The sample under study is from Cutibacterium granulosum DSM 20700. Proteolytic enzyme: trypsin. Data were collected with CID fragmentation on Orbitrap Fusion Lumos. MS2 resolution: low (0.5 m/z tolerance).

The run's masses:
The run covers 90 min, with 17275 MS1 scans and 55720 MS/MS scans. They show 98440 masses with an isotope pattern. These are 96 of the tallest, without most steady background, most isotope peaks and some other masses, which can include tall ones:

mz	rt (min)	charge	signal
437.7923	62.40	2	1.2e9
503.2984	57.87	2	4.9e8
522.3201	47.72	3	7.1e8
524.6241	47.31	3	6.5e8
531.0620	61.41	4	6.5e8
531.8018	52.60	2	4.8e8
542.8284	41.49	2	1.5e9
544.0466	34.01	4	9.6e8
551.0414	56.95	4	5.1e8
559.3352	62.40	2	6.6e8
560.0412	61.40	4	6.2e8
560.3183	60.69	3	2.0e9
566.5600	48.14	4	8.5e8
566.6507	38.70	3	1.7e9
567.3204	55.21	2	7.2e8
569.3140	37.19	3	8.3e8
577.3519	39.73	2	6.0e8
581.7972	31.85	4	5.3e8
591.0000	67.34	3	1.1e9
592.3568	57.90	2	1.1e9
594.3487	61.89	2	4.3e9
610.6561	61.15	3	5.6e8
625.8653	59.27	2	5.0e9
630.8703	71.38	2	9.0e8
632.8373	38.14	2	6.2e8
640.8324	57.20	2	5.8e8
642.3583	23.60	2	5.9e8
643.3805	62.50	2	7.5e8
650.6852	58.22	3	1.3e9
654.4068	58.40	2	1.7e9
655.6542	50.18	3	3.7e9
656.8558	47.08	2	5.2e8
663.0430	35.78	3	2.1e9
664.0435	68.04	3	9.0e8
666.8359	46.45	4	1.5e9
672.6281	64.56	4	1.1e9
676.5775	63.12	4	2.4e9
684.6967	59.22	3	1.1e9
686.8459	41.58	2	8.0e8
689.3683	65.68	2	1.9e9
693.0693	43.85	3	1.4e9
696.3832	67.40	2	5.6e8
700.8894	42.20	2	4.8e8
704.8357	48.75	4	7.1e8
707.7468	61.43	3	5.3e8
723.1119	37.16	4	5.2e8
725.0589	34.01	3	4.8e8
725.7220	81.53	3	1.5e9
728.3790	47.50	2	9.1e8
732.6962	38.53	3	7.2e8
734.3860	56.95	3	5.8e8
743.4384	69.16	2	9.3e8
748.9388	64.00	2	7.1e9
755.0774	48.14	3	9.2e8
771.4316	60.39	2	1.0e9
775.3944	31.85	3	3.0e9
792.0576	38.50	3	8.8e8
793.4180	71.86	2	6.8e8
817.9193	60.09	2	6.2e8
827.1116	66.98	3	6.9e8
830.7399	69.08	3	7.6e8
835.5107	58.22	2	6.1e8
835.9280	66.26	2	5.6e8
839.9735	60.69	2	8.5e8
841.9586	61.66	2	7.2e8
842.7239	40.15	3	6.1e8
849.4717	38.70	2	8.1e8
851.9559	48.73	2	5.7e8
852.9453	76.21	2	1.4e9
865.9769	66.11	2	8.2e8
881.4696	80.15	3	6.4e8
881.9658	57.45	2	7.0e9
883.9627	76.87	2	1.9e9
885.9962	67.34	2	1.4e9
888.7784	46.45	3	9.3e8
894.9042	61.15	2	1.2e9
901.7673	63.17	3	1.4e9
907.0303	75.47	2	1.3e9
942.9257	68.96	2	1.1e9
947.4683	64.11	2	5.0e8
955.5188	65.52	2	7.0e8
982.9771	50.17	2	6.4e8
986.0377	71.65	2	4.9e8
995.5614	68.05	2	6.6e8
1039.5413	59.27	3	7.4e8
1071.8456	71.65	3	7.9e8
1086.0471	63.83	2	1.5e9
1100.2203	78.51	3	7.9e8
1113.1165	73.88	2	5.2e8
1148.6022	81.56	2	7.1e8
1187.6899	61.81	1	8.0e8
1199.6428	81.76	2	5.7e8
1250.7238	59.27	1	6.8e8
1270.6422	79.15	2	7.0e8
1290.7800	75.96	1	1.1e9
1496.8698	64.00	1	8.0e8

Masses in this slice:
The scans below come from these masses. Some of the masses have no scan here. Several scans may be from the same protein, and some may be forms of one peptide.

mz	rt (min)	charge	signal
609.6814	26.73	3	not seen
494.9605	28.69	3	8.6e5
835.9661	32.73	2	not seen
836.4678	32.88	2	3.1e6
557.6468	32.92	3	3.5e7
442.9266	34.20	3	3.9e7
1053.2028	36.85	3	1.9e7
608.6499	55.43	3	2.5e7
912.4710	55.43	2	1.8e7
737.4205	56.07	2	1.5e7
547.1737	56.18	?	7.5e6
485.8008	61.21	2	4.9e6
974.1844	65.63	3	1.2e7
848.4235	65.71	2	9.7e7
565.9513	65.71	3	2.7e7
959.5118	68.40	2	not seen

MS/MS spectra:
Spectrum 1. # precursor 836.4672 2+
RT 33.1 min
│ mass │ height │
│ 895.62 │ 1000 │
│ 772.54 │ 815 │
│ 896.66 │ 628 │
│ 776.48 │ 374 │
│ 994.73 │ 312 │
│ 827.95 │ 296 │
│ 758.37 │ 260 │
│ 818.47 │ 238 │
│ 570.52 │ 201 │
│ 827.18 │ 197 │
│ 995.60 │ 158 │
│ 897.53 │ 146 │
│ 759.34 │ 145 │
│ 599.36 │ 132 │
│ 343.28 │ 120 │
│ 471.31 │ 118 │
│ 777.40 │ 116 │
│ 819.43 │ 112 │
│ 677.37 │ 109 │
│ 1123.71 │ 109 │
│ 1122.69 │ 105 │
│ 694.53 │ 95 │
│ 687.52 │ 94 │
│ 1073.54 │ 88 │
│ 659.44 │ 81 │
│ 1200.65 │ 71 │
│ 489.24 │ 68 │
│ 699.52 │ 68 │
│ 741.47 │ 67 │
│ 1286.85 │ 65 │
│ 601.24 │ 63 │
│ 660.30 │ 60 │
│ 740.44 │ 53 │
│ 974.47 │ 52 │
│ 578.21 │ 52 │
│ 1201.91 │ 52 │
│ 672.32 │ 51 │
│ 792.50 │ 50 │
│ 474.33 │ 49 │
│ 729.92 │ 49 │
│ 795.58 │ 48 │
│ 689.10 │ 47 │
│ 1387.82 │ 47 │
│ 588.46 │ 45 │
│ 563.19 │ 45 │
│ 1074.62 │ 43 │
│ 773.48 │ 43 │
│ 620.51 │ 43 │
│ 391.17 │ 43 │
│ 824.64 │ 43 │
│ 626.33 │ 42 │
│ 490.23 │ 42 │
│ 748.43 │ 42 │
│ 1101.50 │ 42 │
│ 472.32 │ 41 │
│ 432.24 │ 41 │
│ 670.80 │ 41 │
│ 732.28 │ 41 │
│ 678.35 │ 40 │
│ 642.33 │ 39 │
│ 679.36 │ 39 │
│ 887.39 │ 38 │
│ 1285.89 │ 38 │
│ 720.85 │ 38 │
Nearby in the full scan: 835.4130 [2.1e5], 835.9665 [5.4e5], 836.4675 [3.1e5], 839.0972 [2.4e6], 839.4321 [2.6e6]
Ranked matches:
* VGGATYQVPVEVKPAR at M+1 | 98%
Explained peaks: 895.62 y8, 896.66 y8 isotope, 776.48 b8, 994.73 y9, 758.37 b8-H2O or y14^2+, 570.52 y5, 827.18 parent-H2O^2+, 995.60 y9 isotope, 343.28 y3, 471.31 y4, 777.40 b8 isotope, 677.37 b7, 1122.69 y10, 659.44 b7-H2O, 1200.65 b12, 699.52 y6, 748.43 a8, 1101.50 b11, 472.32 y4 isotope, 678.35 b7 isotope, 1285.89 y11

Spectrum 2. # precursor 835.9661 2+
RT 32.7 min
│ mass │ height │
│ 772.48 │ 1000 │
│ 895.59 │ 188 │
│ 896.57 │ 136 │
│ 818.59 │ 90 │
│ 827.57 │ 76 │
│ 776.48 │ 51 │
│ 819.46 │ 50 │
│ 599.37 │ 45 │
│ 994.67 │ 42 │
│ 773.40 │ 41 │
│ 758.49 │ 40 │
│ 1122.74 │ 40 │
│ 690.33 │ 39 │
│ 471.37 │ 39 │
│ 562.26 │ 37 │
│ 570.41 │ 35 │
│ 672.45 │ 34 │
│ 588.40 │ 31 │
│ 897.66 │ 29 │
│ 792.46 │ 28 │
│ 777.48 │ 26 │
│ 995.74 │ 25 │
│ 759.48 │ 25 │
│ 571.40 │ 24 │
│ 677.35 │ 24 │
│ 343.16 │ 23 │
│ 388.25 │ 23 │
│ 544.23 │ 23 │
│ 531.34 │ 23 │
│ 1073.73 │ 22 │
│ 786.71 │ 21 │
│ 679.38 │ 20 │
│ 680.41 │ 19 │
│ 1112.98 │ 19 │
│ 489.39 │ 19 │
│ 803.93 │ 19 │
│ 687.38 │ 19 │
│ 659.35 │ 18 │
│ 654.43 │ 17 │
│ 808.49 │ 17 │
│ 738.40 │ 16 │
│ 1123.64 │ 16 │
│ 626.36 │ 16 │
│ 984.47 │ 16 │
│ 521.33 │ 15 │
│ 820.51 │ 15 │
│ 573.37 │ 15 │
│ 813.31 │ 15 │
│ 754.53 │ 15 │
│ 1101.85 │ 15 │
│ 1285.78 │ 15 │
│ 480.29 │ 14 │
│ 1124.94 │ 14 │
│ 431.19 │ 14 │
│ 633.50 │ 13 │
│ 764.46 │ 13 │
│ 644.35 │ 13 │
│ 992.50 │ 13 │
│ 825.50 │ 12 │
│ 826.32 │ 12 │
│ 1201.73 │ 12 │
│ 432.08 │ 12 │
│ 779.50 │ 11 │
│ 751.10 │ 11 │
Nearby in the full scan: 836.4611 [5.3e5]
Ranked matches:
* VGGATYQVPVEVKPAR | 99%
Explained peaks: 895.59 y8, 896.57 y8 isotope, 776.48 b8, 994.67 y9, 1122.74 y10, 471.37 y4, 570.41 y5, 777.48 b8 isotope, 995.74 y9 isotope, 677.35 b7, 343.16 y3, 531.34 b6-H2O, 786.71 y15^2+, 1123.64 y10 isotope

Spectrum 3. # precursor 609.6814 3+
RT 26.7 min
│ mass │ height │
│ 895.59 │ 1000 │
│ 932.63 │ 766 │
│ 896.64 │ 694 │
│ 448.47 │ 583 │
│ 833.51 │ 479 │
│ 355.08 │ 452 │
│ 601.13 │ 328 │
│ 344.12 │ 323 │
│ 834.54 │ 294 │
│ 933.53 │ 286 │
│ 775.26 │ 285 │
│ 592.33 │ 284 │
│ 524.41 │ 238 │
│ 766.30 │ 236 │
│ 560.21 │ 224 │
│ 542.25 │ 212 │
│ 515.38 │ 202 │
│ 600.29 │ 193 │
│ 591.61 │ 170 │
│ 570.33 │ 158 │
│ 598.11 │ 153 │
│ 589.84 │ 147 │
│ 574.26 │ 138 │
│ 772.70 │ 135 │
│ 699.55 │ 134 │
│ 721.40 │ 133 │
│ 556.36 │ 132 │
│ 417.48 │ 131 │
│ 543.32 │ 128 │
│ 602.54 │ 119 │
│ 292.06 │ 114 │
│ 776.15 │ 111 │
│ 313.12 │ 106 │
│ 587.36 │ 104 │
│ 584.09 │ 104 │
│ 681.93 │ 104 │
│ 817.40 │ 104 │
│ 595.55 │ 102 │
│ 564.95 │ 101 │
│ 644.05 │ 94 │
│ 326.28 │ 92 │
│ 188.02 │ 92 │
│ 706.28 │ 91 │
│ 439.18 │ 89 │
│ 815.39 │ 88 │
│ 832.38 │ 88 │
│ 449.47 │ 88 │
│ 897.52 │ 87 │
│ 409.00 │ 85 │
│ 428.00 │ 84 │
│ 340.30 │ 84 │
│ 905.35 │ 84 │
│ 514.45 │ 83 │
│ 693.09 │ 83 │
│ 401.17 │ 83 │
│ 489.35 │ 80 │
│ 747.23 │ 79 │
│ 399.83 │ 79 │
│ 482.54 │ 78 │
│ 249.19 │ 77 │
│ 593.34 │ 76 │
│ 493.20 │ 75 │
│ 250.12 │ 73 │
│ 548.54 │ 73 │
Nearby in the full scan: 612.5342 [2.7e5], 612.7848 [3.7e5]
Compared with scan 2, this peptide measures about 156.10 Da heavier. Shared peaks include scan 2's y5 and y8. Moved by the same mass: scan 2's b7 to 833.51 (b8 here), b8 to 932.63 (b9 here).
Ranked matches:
* RVGGATYQVPVEVKPAR | 90%
Explained peaks: 895.59 y8, 932.63 b9, 896.64 y8 isotope, 448.47 y8^2+, 833.51 b8, 834.54 b8 isotope, 933.53 b9 isotope, 524.41 b6-H2O, 542.25 b6, 515.38 b10^2+, 570.33 y5, 699.55 y6, 417.48 b8^2+, 313.12 b3, 564.95 b11^2+, 399.83 y7^2+

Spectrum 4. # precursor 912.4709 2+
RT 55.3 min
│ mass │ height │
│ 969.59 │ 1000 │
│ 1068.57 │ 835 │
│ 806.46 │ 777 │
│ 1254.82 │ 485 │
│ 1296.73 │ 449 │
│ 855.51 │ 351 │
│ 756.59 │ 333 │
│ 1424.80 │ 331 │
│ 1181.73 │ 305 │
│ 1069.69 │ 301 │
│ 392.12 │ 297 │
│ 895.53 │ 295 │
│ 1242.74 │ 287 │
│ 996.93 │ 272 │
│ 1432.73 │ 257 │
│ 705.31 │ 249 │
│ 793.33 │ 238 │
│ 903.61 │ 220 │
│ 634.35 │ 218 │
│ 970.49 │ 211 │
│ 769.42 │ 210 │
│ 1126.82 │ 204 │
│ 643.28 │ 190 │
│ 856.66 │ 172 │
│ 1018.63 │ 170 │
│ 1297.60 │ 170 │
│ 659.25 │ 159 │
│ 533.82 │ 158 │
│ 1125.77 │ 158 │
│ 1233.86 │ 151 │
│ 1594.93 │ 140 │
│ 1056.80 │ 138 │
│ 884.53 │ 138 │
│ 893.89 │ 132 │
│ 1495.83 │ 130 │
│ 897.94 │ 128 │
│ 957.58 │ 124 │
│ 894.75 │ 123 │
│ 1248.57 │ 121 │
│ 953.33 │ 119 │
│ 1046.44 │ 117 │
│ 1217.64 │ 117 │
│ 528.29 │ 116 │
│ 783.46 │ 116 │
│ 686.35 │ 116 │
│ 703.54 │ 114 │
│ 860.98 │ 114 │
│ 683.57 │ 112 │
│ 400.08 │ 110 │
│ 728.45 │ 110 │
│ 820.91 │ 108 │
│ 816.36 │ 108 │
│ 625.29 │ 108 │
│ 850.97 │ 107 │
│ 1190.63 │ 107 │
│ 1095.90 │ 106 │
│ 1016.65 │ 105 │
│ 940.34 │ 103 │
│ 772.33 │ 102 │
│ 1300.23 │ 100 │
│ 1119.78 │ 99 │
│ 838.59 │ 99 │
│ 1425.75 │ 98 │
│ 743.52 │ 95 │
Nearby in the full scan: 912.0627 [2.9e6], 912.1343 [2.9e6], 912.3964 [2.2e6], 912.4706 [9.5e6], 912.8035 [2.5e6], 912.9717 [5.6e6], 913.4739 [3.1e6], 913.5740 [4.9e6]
Ranked matches:
* KTVAQDIVYTALEGC[Carbamidomethyl]R | 99%
Explained peaks: 969.59 y8, 1068.57 y9, 806.46 y7, 1296.73 y11, 855.51 b8, 756.59 b7, 1424.80 y12, 1181.73 y10, 1069.69 y9 isotope, 392.12 y3, 1432.73 b13, 705.31 y6, 903.61 parent-H2O^2+, 634.35 y5, 970.49 y8 isotope, 643.28 b6, 856.66 b8 isotope, 1018.63 b9, 1297.60 y11 isotope, 1594.93 y14, 1495.83 y13, 528.29 b5, 400.08 b4, 728.45 a7, 625.29 b6-H2O, 1190.63 b11, 1119.78 b10, 838.59 b8-NH3, 1425.75 y12 isotope

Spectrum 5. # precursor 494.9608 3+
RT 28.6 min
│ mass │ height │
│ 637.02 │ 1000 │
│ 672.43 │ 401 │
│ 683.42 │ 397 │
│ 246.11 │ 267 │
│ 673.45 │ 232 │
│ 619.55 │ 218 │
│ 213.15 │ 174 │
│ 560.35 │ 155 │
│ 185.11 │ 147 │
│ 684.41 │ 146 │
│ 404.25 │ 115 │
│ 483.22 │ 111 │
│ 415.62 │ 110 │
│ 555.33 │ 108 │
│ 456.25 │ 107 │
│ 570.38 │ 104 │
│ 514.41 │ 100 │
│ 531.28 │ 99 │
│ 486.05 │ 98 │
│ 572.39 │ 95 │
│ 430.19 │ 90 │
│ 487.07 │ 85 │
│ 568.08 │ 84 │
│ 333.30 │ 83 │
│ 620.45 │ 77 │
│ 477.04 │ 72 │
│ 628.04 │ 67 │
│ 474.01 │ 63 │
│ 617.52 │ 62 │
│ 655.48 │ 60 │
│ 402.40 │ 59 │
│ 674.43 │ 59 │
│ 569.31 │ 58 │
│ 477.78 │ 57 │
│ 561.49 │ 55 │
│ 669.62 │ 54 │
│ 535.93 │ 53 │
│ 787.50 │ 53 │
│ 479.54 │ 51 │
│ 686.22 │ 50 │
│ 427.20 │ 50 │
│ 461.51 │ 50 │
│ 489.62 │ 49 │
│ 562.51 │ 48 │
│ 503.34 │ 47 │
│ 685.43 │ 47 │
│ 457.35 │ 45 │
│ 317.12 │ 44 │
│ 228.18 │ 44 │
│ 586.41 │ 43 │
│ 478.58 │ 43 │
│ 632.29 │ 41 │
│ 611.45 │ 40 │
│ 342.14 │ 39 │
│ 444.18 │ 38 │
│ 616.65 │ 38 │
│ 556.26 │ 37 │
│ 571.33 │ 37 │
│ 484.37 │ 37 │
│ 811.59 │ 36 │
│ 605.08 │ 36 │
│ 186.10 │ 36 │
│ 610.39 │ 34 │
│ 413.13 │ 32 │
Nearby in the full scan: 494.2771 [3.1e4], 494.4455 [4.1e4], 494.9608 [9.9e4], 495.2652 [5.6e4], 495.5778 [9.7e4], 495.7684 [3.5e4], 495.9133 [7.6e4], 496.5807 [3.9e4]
Ranked matches:
* RALDNIKPSLEVK | 99%
Explained peaks: 672.43 y6, 683.42 b6, 246.11 y2, 673.45 y6 isotope, 619.55 b11^2+ or y11-H2O^2+, 684.41 b6 isotope, 456.25 b4, 570.38 b5, 514.41 y9^2+, 333.30 b6-H2O^2+, 571.33 b5 isotope, 811.59 b7

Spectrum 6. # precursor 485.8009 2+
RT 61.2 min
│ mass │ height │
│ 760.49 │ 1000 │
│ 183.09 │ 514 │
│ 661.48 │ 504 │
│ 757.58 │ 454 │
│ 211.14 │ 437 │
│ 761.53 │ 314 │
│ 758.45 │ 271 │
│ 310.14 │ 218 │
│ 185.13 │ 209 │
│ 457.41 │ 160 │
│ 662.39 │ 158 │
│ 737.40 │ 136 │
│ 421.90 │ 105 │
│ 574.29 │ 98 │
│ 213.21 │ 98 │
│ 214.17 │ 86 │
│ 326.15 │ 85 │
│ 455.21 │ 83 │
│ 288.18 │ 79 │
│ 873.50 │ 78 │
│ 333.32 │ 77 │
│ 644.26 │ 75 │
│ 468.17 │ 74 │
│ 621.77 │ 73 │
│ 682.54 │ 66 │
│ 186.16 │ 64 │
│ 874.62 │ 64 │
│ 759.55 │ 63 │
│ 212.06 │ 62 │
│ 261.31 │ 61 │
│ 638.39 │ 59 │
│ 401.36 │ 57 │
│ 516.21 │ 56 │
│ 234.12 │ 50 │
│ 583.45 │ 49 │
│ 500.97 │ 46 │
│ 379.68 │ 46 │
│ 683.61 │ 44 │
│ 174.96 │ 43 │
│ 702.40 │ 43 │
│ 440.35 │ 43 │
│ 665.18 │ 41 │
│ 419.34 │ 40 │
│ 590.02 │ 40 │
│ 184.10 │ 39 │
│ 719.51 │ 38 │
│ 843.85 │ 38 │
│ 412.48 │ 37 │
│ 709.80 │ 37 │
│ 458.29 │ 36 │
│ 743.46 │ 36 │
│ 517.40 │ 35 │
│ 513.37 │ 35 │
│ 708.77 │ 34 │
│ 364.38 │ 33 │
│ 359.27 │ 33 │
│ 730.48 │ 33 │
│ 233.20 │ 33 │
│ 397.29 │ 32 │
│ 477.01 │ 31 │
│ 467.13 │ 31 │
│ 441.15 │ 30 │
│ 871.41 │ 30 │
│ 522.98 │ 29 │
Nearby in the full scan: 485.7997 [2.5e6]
Ranked matches:
* PLVSQLVSK | 99%
Explained peaks: 760.49 y7, 183.09 a2, 661.48 y6, 211.14 b2, 761.53 y7 isotope, 310.14 b3, 662.39 y6 isotope, 737.40 b7, 574.29 y5, 873.50 y8, 333.32 y3, 638.39 b6, 234.12 y2, 719.51 b7-H2O, 743.46 y7-NH3, 397.29 b4

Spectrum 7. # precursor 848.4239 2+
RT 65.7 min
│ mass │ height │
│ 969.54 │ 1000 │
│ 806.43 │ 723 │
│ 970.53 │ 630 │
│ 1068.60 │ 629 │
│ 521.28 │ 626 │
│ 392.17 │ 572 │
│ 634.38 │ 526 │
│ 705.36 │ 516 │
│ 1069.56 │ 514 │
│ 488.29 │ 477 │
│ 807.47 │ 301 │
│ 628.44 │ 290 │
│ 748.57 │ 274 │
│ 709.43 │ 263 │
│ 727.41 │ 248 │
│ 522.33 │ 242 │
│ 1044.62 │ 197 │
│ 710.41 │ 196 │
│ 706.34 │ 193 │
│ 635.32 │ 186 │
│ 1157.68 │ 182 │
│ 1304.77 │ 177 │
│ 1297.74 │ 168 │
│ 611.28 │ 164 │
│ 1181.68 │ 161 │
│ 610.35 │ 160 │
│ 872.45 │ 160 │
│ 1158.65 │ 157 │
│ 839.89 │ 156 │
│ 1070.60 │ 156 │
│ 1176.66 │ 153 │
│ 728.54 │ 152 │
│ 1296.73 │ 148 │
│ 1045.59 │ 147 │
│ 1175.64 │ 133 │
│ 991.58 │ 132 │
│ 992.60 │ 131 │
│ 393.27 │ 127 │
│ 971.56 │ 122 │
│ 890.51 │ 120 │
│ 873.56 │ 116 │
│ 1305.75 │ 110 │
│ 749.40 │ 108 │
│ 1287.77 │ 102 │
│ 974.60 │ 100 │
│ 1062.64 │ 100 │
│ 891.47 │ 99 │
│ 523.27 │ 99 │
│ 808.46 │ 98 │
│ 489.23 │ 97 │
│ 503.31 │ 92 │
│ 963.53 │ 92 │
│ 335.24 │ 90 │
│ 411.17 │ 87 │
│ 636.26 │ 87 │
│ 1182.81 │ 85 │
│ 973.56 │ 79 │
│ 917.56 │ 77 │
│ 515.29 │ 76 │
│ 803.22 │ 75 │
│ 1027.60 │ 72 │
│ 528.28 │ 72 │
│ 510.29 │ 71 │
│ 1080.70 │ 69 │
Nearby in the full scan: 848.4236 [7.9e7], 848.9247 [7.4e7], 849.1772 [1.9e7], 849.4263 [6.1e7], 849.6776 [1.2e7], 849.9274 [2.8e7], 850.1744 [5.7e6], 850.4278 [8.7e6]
Relative to scan 4, the neutral mass is about 128.09 Da lighter. The peaks in common include scan 4's y3, y5, y6, y7, y8, y9, y10 and y11. Shifted by that mass: that scan's b6 to 515.29 (b5 here), b7 to 628.44 (b6 here), b8 to 727.41 (b7 here), b9 to 890.51 (b8 here), b10 to 991.58 (b9 here).
Ranked matches:
* TVAQDIVYTALEGC[Carbamidomethyl]R | 99%
Explained peaks: 969.54 y8, 806.43 y7, 970.53 y8 isotope, 1068.60 y9, 521.28 y4, 392.17 y3, 634.38 y5, 705.36 y6, 1069.56 y9 isotope, 807.47 y7 isotope, 628.44 b6, 748.57 y13^2+, 709.43 b7-H2O, 727.41 b7, 522.33 y4 isotope, 1044.62 b10-H2O, 706.34 y6 isotope, 635.32 y5 isotope, 1157.68 b11-H2O, 1304.77 b12, 611.28 b6-NH3, 1181.68 y10, 610.35 b6-H2O, 872.45 b8-H2O, 728.54 b7 isotope, 1296.73 y11, 1175.64 b11, 991.58 b9, 393.27 y3 isotope, 890.51 b8, 1305.75 b12 isotope, 1287.77 b12-NH3, 974.60 b9-NH3, 1062.64 b10, 503.31 y4-H2O, 335.24 y2, 1182.81 y10 isotope, 973.56 b9-H2O, 515.29 b5

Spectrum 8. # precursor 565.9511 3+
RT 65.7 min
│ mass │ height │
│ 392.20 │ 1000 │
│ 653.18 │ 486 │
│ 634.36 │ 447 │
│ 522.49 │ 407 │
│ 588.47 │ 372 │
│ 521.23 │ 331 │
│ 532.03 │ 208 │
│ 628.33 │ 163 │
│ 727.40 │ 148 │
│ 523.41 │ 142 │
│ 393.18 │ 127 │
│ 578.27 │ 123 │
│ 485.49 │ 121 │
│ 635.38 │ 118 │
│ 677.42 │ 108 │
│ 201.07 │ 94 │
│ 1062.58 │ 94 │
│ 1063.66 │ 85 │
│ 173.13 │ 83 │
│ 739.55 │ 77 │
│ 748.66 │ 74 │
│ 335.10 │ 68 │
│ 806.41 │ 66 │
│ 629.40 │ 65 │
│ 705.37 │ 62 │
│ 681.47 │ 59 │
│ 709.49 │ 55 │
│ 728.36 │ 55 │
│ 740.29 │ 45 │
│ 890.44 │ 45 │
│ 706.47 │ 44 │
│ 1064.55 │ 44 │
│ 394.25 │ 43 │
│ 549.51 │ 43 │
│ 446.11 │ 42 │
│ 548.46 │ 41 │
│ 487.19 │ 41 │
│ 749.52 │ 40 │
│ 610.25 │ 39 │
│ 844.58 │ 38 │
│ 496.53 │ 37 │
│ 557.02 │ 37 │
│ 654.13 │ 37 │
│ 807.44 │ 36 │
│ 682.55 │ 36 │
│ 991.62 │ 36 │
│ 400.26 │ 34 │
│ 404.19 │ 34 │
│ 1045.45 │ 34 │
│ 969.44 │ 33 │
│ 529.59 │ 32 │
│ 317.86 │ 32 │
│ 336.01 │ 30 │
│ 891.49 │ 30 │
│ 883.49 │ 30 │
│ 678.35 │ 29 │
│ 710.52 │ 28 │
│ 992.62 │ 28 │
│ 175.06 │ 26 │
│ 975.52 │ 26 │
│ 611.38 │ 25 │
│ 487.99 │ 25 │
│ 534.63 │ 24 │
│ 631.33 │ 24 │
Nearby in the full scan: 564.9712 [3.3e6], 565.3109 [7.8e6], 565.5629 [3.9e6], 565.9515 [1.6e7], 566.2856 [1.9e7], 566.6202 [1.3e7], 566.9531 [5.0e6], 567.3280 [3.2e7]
Same neutral mass as scan 7, in a different charge state and at about the same time. Recurring here: scan 7's b10, y2, y3, y4, y5, y6, y7 and y8.
Ranked matches:
* TVAQDIVYTALEGC[Carbamidomethyl]R | 99%
Explained peaks: 392.20 y3, 653.18 b12^2+, 634.36 y5, 588.47 b11^2+, 521.23 y4, 532.03 b10^2+, 628.33 b6, 727.40 b7, 393.18 y3 isotope, 485.49 y8^2+, 635.38 y5 isotope, 201.07 b2, 1062.58 b10, 173.13 a2, 335.10 y2, 806.41 y7, 629.40 b6 isotope, 705.37 y6, 681.47 b13^2+, 728.36 b7 isotope, 890.44 b8, 807.44 y7 isotope, 991.62 b9, 400.26 b4, 969.44 y8, 891.49 b8 isotope, 992.62 b9 isotope, 175.06 y1

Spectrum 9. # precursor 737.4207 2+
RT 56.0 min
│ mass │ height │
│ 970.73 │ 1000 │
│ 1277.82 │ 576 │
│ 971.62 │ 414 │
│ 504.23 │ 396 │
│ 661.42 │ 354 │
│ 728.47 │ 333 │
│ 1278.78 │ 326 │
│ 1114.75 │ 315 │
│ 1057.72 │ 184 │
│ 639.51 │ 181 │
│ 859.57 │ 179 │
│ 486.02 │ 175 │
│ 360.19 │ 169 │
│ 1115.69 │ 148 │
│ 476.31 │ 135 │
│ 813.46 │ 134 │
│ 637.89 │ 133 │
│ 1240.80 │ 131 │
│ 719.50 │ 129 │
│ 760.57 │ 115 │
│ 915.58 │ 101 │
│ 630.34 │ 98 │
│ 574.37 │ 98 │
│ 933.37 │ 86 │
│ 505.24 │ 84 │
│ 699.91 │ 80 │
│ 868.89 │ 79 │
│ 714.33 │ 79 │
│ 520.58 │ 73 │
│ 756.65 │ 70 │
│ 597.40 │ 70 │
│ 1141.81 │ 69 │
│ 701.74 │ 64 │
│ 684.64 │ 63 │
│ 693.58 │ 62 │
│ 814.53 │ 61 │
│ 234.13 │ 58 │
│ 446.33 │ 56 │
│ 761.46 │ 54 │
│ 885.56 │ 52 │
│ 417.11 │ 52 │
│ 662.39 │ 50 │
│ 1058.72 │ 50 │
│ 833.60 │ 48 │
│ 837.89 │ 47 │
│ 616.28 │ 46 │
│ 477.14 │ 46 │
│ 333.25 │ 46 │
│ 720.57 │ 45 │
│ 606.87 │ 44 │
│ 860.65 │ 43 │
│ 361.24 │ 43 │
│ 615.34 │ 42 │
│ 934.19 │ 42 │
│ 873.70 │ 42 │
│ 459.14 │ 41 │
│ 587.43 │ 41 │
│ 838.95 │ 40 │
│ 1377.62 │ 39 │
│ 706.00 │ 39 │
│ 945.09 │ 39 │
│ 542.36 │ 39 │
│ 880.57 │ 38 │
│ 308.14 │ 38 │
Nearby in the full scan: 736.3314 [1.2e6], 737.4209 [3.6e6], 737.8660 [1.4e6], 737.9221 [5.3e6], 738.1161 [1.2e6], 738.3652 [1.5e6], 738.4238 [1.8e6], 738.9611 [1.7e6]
Relative to scan 6, the neutral mass is about 503.24 Da heavier. Shared peaks include that scan's y2, y3, y5, y6, y7 and y8. Moved by the same mass: that scan's b2 to 714.33 (b7 here), b3 to 813.46 (b8 here), b6 to 1141.81 (b11 here), b7 to 1240.80 (b12 here).
Ranked matches:
* PVYGSPLVSQLVSK | 99%
Explained peaks: 970.73 y9, 1277.82 y12, 971.62 y9 isotope, 504.23 b5, 661.42 y6, 728.47 parent-H2O^2+, 1278.78 y12 isotope, 1114.75 y11, 1057.72 y10, 639.51 y12^2+, 486.02 y9^2+, 360.19 b3, 1115.69 y11 isotope, 476.31 a5, 813.46 b8, 1240.80 b12, 760.57 y7, 630.34 y12-H2O^2+, 574.37 y5, 505.24 b5 isotope, 714.33 b7, 1141.81 b11, 814.53 b8 isotope, 234.13 y2, 446.33 y4, 761.46 y7 isotope, 417.11 b4, 662.39 y6 isotope, 1058.72 y10 isotope, 333.25 y3, 361.24 b3 isotope, 873.70 y8

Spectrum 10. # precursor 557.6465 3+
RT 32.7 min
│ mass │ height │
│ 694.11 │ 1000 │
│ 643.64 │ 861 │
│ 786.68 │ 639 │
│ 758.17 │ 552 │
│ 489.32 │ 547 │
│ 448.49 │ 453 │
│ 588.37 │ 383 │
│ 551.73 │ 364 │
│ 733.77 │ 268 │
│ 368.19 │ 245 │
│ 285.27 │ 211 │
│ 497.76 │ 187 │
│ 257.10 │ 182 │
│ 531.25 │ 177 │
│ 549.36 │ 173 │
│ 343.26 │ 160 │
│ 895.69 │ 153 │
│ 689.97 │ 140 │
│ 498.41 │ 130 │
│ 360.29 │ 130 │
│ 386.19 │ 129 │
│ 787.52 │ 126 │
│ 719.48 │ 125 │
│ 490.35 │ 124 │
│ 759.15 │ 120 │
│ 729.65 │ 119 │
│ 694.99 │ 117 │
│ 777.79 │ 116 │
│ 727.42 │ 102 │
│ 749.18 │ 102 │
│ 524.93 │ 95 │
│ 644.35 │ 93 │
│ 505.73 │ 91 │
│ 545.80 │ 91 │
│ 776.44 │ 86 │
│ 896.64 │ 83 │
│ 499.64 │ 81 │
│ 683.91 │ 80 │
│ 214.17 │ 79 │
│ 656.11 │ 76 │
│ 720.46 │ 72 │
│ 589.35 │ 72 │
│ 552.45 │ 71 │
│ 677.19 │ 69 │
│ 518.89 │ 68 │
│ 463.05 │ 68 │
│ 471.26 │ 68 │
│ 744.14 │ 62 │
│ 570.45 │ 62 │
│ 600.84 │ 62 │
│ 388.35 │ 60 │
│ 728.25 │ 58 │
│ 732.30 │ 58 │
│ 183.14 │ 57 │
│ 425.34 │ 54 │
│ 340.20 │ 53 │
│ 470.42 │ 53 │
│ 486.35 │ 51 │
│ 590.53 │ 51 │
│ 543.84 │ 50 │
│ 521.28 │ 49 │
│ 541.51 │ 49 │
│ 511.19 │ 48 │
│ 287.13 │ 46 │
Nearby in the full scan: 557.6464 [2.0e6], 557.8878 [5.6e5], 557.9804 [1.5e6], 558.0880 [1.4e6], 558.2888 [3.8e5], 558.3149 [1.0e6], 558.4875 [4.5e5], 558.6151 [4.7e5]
The same neutral mass as scan 2, at another charge and at about the same time. Shared peaks include that scan's b8, y3, y4, y5, y8 and y15^2+.
Ranked matches:
* VGGATYQVPVEVKPAR | 99%
Explained peaks: 694.11 y12^2+, 643.64 y11^2+, 786.68 y15^2+, 758.17 y14^2+, 448.49 y8^2+, 285.27 b4, 497.76 y9^2+, 531.25 b6-H2O, 549.36 b6, 343.26 y3, 895.69 y8, 386.19 b5, 729.65 y13^2+, 749.18 b15^2+ or y14-H2O^2+, 524.93 y15^3+, 505.73 y14^3+, 776.44 b8, 896.64 y8 isotope, 214.17 b3, 552.45 y5-H2O, 471.26 y4, 570.45 y5, 600.84 b12^2+

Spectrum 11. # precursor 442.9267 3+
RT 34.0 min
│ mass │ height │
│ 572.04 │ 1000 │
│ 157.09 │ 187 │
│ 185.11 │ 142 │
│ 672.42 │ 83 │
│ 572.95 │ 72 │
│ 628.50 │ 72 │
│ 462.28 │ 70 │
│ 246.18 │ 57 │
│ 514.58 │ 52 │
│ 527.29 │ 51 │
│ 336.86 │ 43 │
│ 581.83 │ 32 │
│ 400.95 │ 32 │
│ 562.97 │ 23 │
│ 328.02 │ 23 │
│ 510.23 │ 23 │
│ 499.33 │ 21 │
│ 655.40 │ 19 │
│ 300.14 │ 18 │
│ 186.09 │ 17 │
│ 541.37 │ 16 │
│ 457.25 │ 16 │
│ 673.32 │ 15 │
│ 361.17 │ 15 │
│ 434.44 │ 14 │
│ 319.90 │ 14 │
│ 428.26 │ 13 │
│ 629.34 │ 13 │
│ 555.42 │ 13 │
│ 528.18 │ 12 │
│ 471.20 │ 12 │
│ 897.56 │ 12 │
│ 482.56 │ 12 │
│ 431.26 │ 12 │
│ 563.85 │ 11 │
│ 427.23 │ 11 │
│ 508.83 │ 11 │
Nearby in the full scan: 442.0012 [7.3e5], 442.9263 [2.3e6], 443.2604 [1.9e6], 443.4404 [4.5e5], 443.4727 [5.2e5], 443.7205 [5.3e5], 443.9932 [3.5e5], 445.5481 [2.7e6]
Compared with scan 5, the neutral mass is about 156.10 Da lighter. The peaks in common include scan 5's y2, y6 and y9^2+. Shifted by that mass: that scan's b6 to 527.29 (b5 here), b7 to 655.40 (b6 here).
Ranked matches:
* ALDNIKPSLEVK | 99%
Explained peaks: 572.04 y10^2+, 157.09 a2, 185.11 b2, 672.42 y6, 628.50 y11^2+, 246.18 y2, 514.58 y9^2+, 527.29 b5, 336.86 y6^2+, 581.83 b11-H2O^2+, 400.95 y7^2+, 562.97 y10-H2O^2+, 510.23 b5-NH3, 499.33 a5, 655.40 b6, 673.32 y6 isotope, 528.18 b5 isotope

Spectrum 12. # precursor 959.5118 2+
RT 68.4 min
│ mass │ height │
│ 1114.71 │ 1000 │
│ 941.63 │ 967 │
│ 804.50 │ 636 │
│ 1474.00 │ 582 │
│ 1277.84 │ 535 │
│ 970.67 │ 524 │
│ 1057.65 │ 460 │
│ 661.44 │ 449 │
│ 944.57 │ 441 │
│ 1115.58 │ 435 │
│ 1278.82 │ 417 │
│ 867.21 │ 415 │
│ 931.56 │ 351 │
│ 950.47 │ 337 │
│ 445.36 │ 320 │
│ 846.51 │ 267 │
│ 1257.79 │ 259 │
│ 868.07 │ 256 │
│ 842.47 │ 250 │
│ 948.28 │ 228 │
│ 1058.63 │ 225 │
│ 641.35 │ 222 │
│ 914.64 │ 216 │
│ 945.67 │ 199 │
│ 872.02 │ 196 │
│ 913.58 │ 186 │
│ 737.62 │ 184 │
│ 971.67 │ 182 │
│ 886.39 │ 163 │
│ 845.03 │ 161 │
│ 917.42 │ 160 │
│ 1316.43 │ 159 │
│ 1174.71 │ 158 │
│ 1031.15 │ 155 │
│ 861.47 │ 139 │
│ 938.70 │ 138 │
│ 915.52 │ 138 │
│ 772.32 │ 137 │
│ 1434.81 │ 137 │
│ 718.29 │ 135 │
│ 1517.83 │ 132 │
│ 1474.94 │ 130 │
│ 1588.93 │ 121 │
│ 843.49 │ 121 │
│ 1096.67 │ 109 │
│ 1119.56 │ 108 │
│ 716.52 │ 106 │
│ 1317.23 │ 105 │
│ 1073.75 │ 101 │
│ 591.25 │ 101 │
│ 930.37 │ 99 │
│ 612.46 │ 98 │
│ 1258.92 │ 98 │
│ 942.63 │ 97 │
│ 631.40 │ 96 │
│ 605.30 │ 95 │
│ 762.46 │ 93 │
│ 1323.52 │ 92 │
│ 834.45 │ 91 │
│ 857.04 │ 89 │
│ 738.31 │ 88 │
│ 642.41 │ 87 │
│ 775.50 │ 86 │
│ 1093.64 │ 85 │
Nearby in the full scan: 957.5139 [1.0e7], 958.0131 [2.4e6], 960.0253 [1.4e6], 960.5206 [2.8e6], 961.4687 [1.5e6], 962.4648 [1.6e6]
Compared with scan 9, this peptide measures about 444.18 Da heavier. The peaks in common include that scan's y6, y9, y10, y11 and y12. Shifted by that mass: that scan's b3 to 804.50 (b7 here), b4 to 861.47 (b8 here), b8 to 1257.79 (b12 here).
Ranked matches:
* VMVDPVYGSPLVSQLVSK | 90%
Explained peaks: 1114.71 y11, 804.50 b7, 1474.00 y14, 1277.84 y12, 970.67 y9, 1057.65 y10, 661.44 y6, 1115.58 y11 isotope, 1278.82 y12 isotope, 950.47 parent-H2O^2+, 445.36 b4, 1257.79 b12, 1058.63 y10 isotope, 641.35 b6, 737.62 y14^2+, 971.67 y9 isotope, 861.47 b8, 1474.94 y14 isotope, 1588.93 y15, 1096.67 y11-H2O, 1258.92 b12 isotope, 642.41 b6 isotope

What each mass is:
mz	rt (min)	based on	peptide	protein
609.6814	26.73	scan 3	RVGGATYQVPVEVKPAR	rpsG
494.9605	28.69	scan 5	RALDNIKPSLEVK	rpsG
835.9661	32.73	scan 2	VGGATYQVPVEVKPAR	rpsG
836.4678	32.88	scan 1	VGGATYQVPVEVKPAR at M+1	rpsG
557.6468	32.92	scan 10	VGGATYQVPVEVKPAR	rpsG
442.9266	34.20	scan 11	ALDNIKPSLEVK	rpsG
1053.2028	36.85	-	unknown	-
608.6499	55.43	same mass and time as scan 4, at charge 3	KTVAQDIVYTALEGC[Carbamidomethyl]R	rpsG
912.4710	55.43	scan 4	KTVAQDIVYTALEGC[Carbamidomethyl]R	rpsG
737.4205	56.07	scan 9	PVYGSPLVSQLVSK	rpsG
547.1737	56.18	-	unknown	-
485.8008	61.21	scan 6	PLVSQLVSK	rpsG
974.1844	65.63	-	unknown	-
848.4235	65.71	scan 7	TVAQDIVYTALEGC[Carbamidomethyl]R	rpsG
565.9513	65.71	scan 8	TVAQDIVYTALEGC[Carbamidomethyl]R	rpsG
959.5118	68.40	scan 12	VMVDPVYGSPLVSQLVSK	rpsG

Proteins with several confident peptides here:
- Scans 1, 2, 3, 4, 5, 6, 7, 8, 9, 10, 11 and 12: 9 peptides of Small ribosomal subunit protein uS7 (rpsG, U1F6Y1). These scans cover residues 12-29, 36-51, 64-76 and 79-95 of its 156 residues.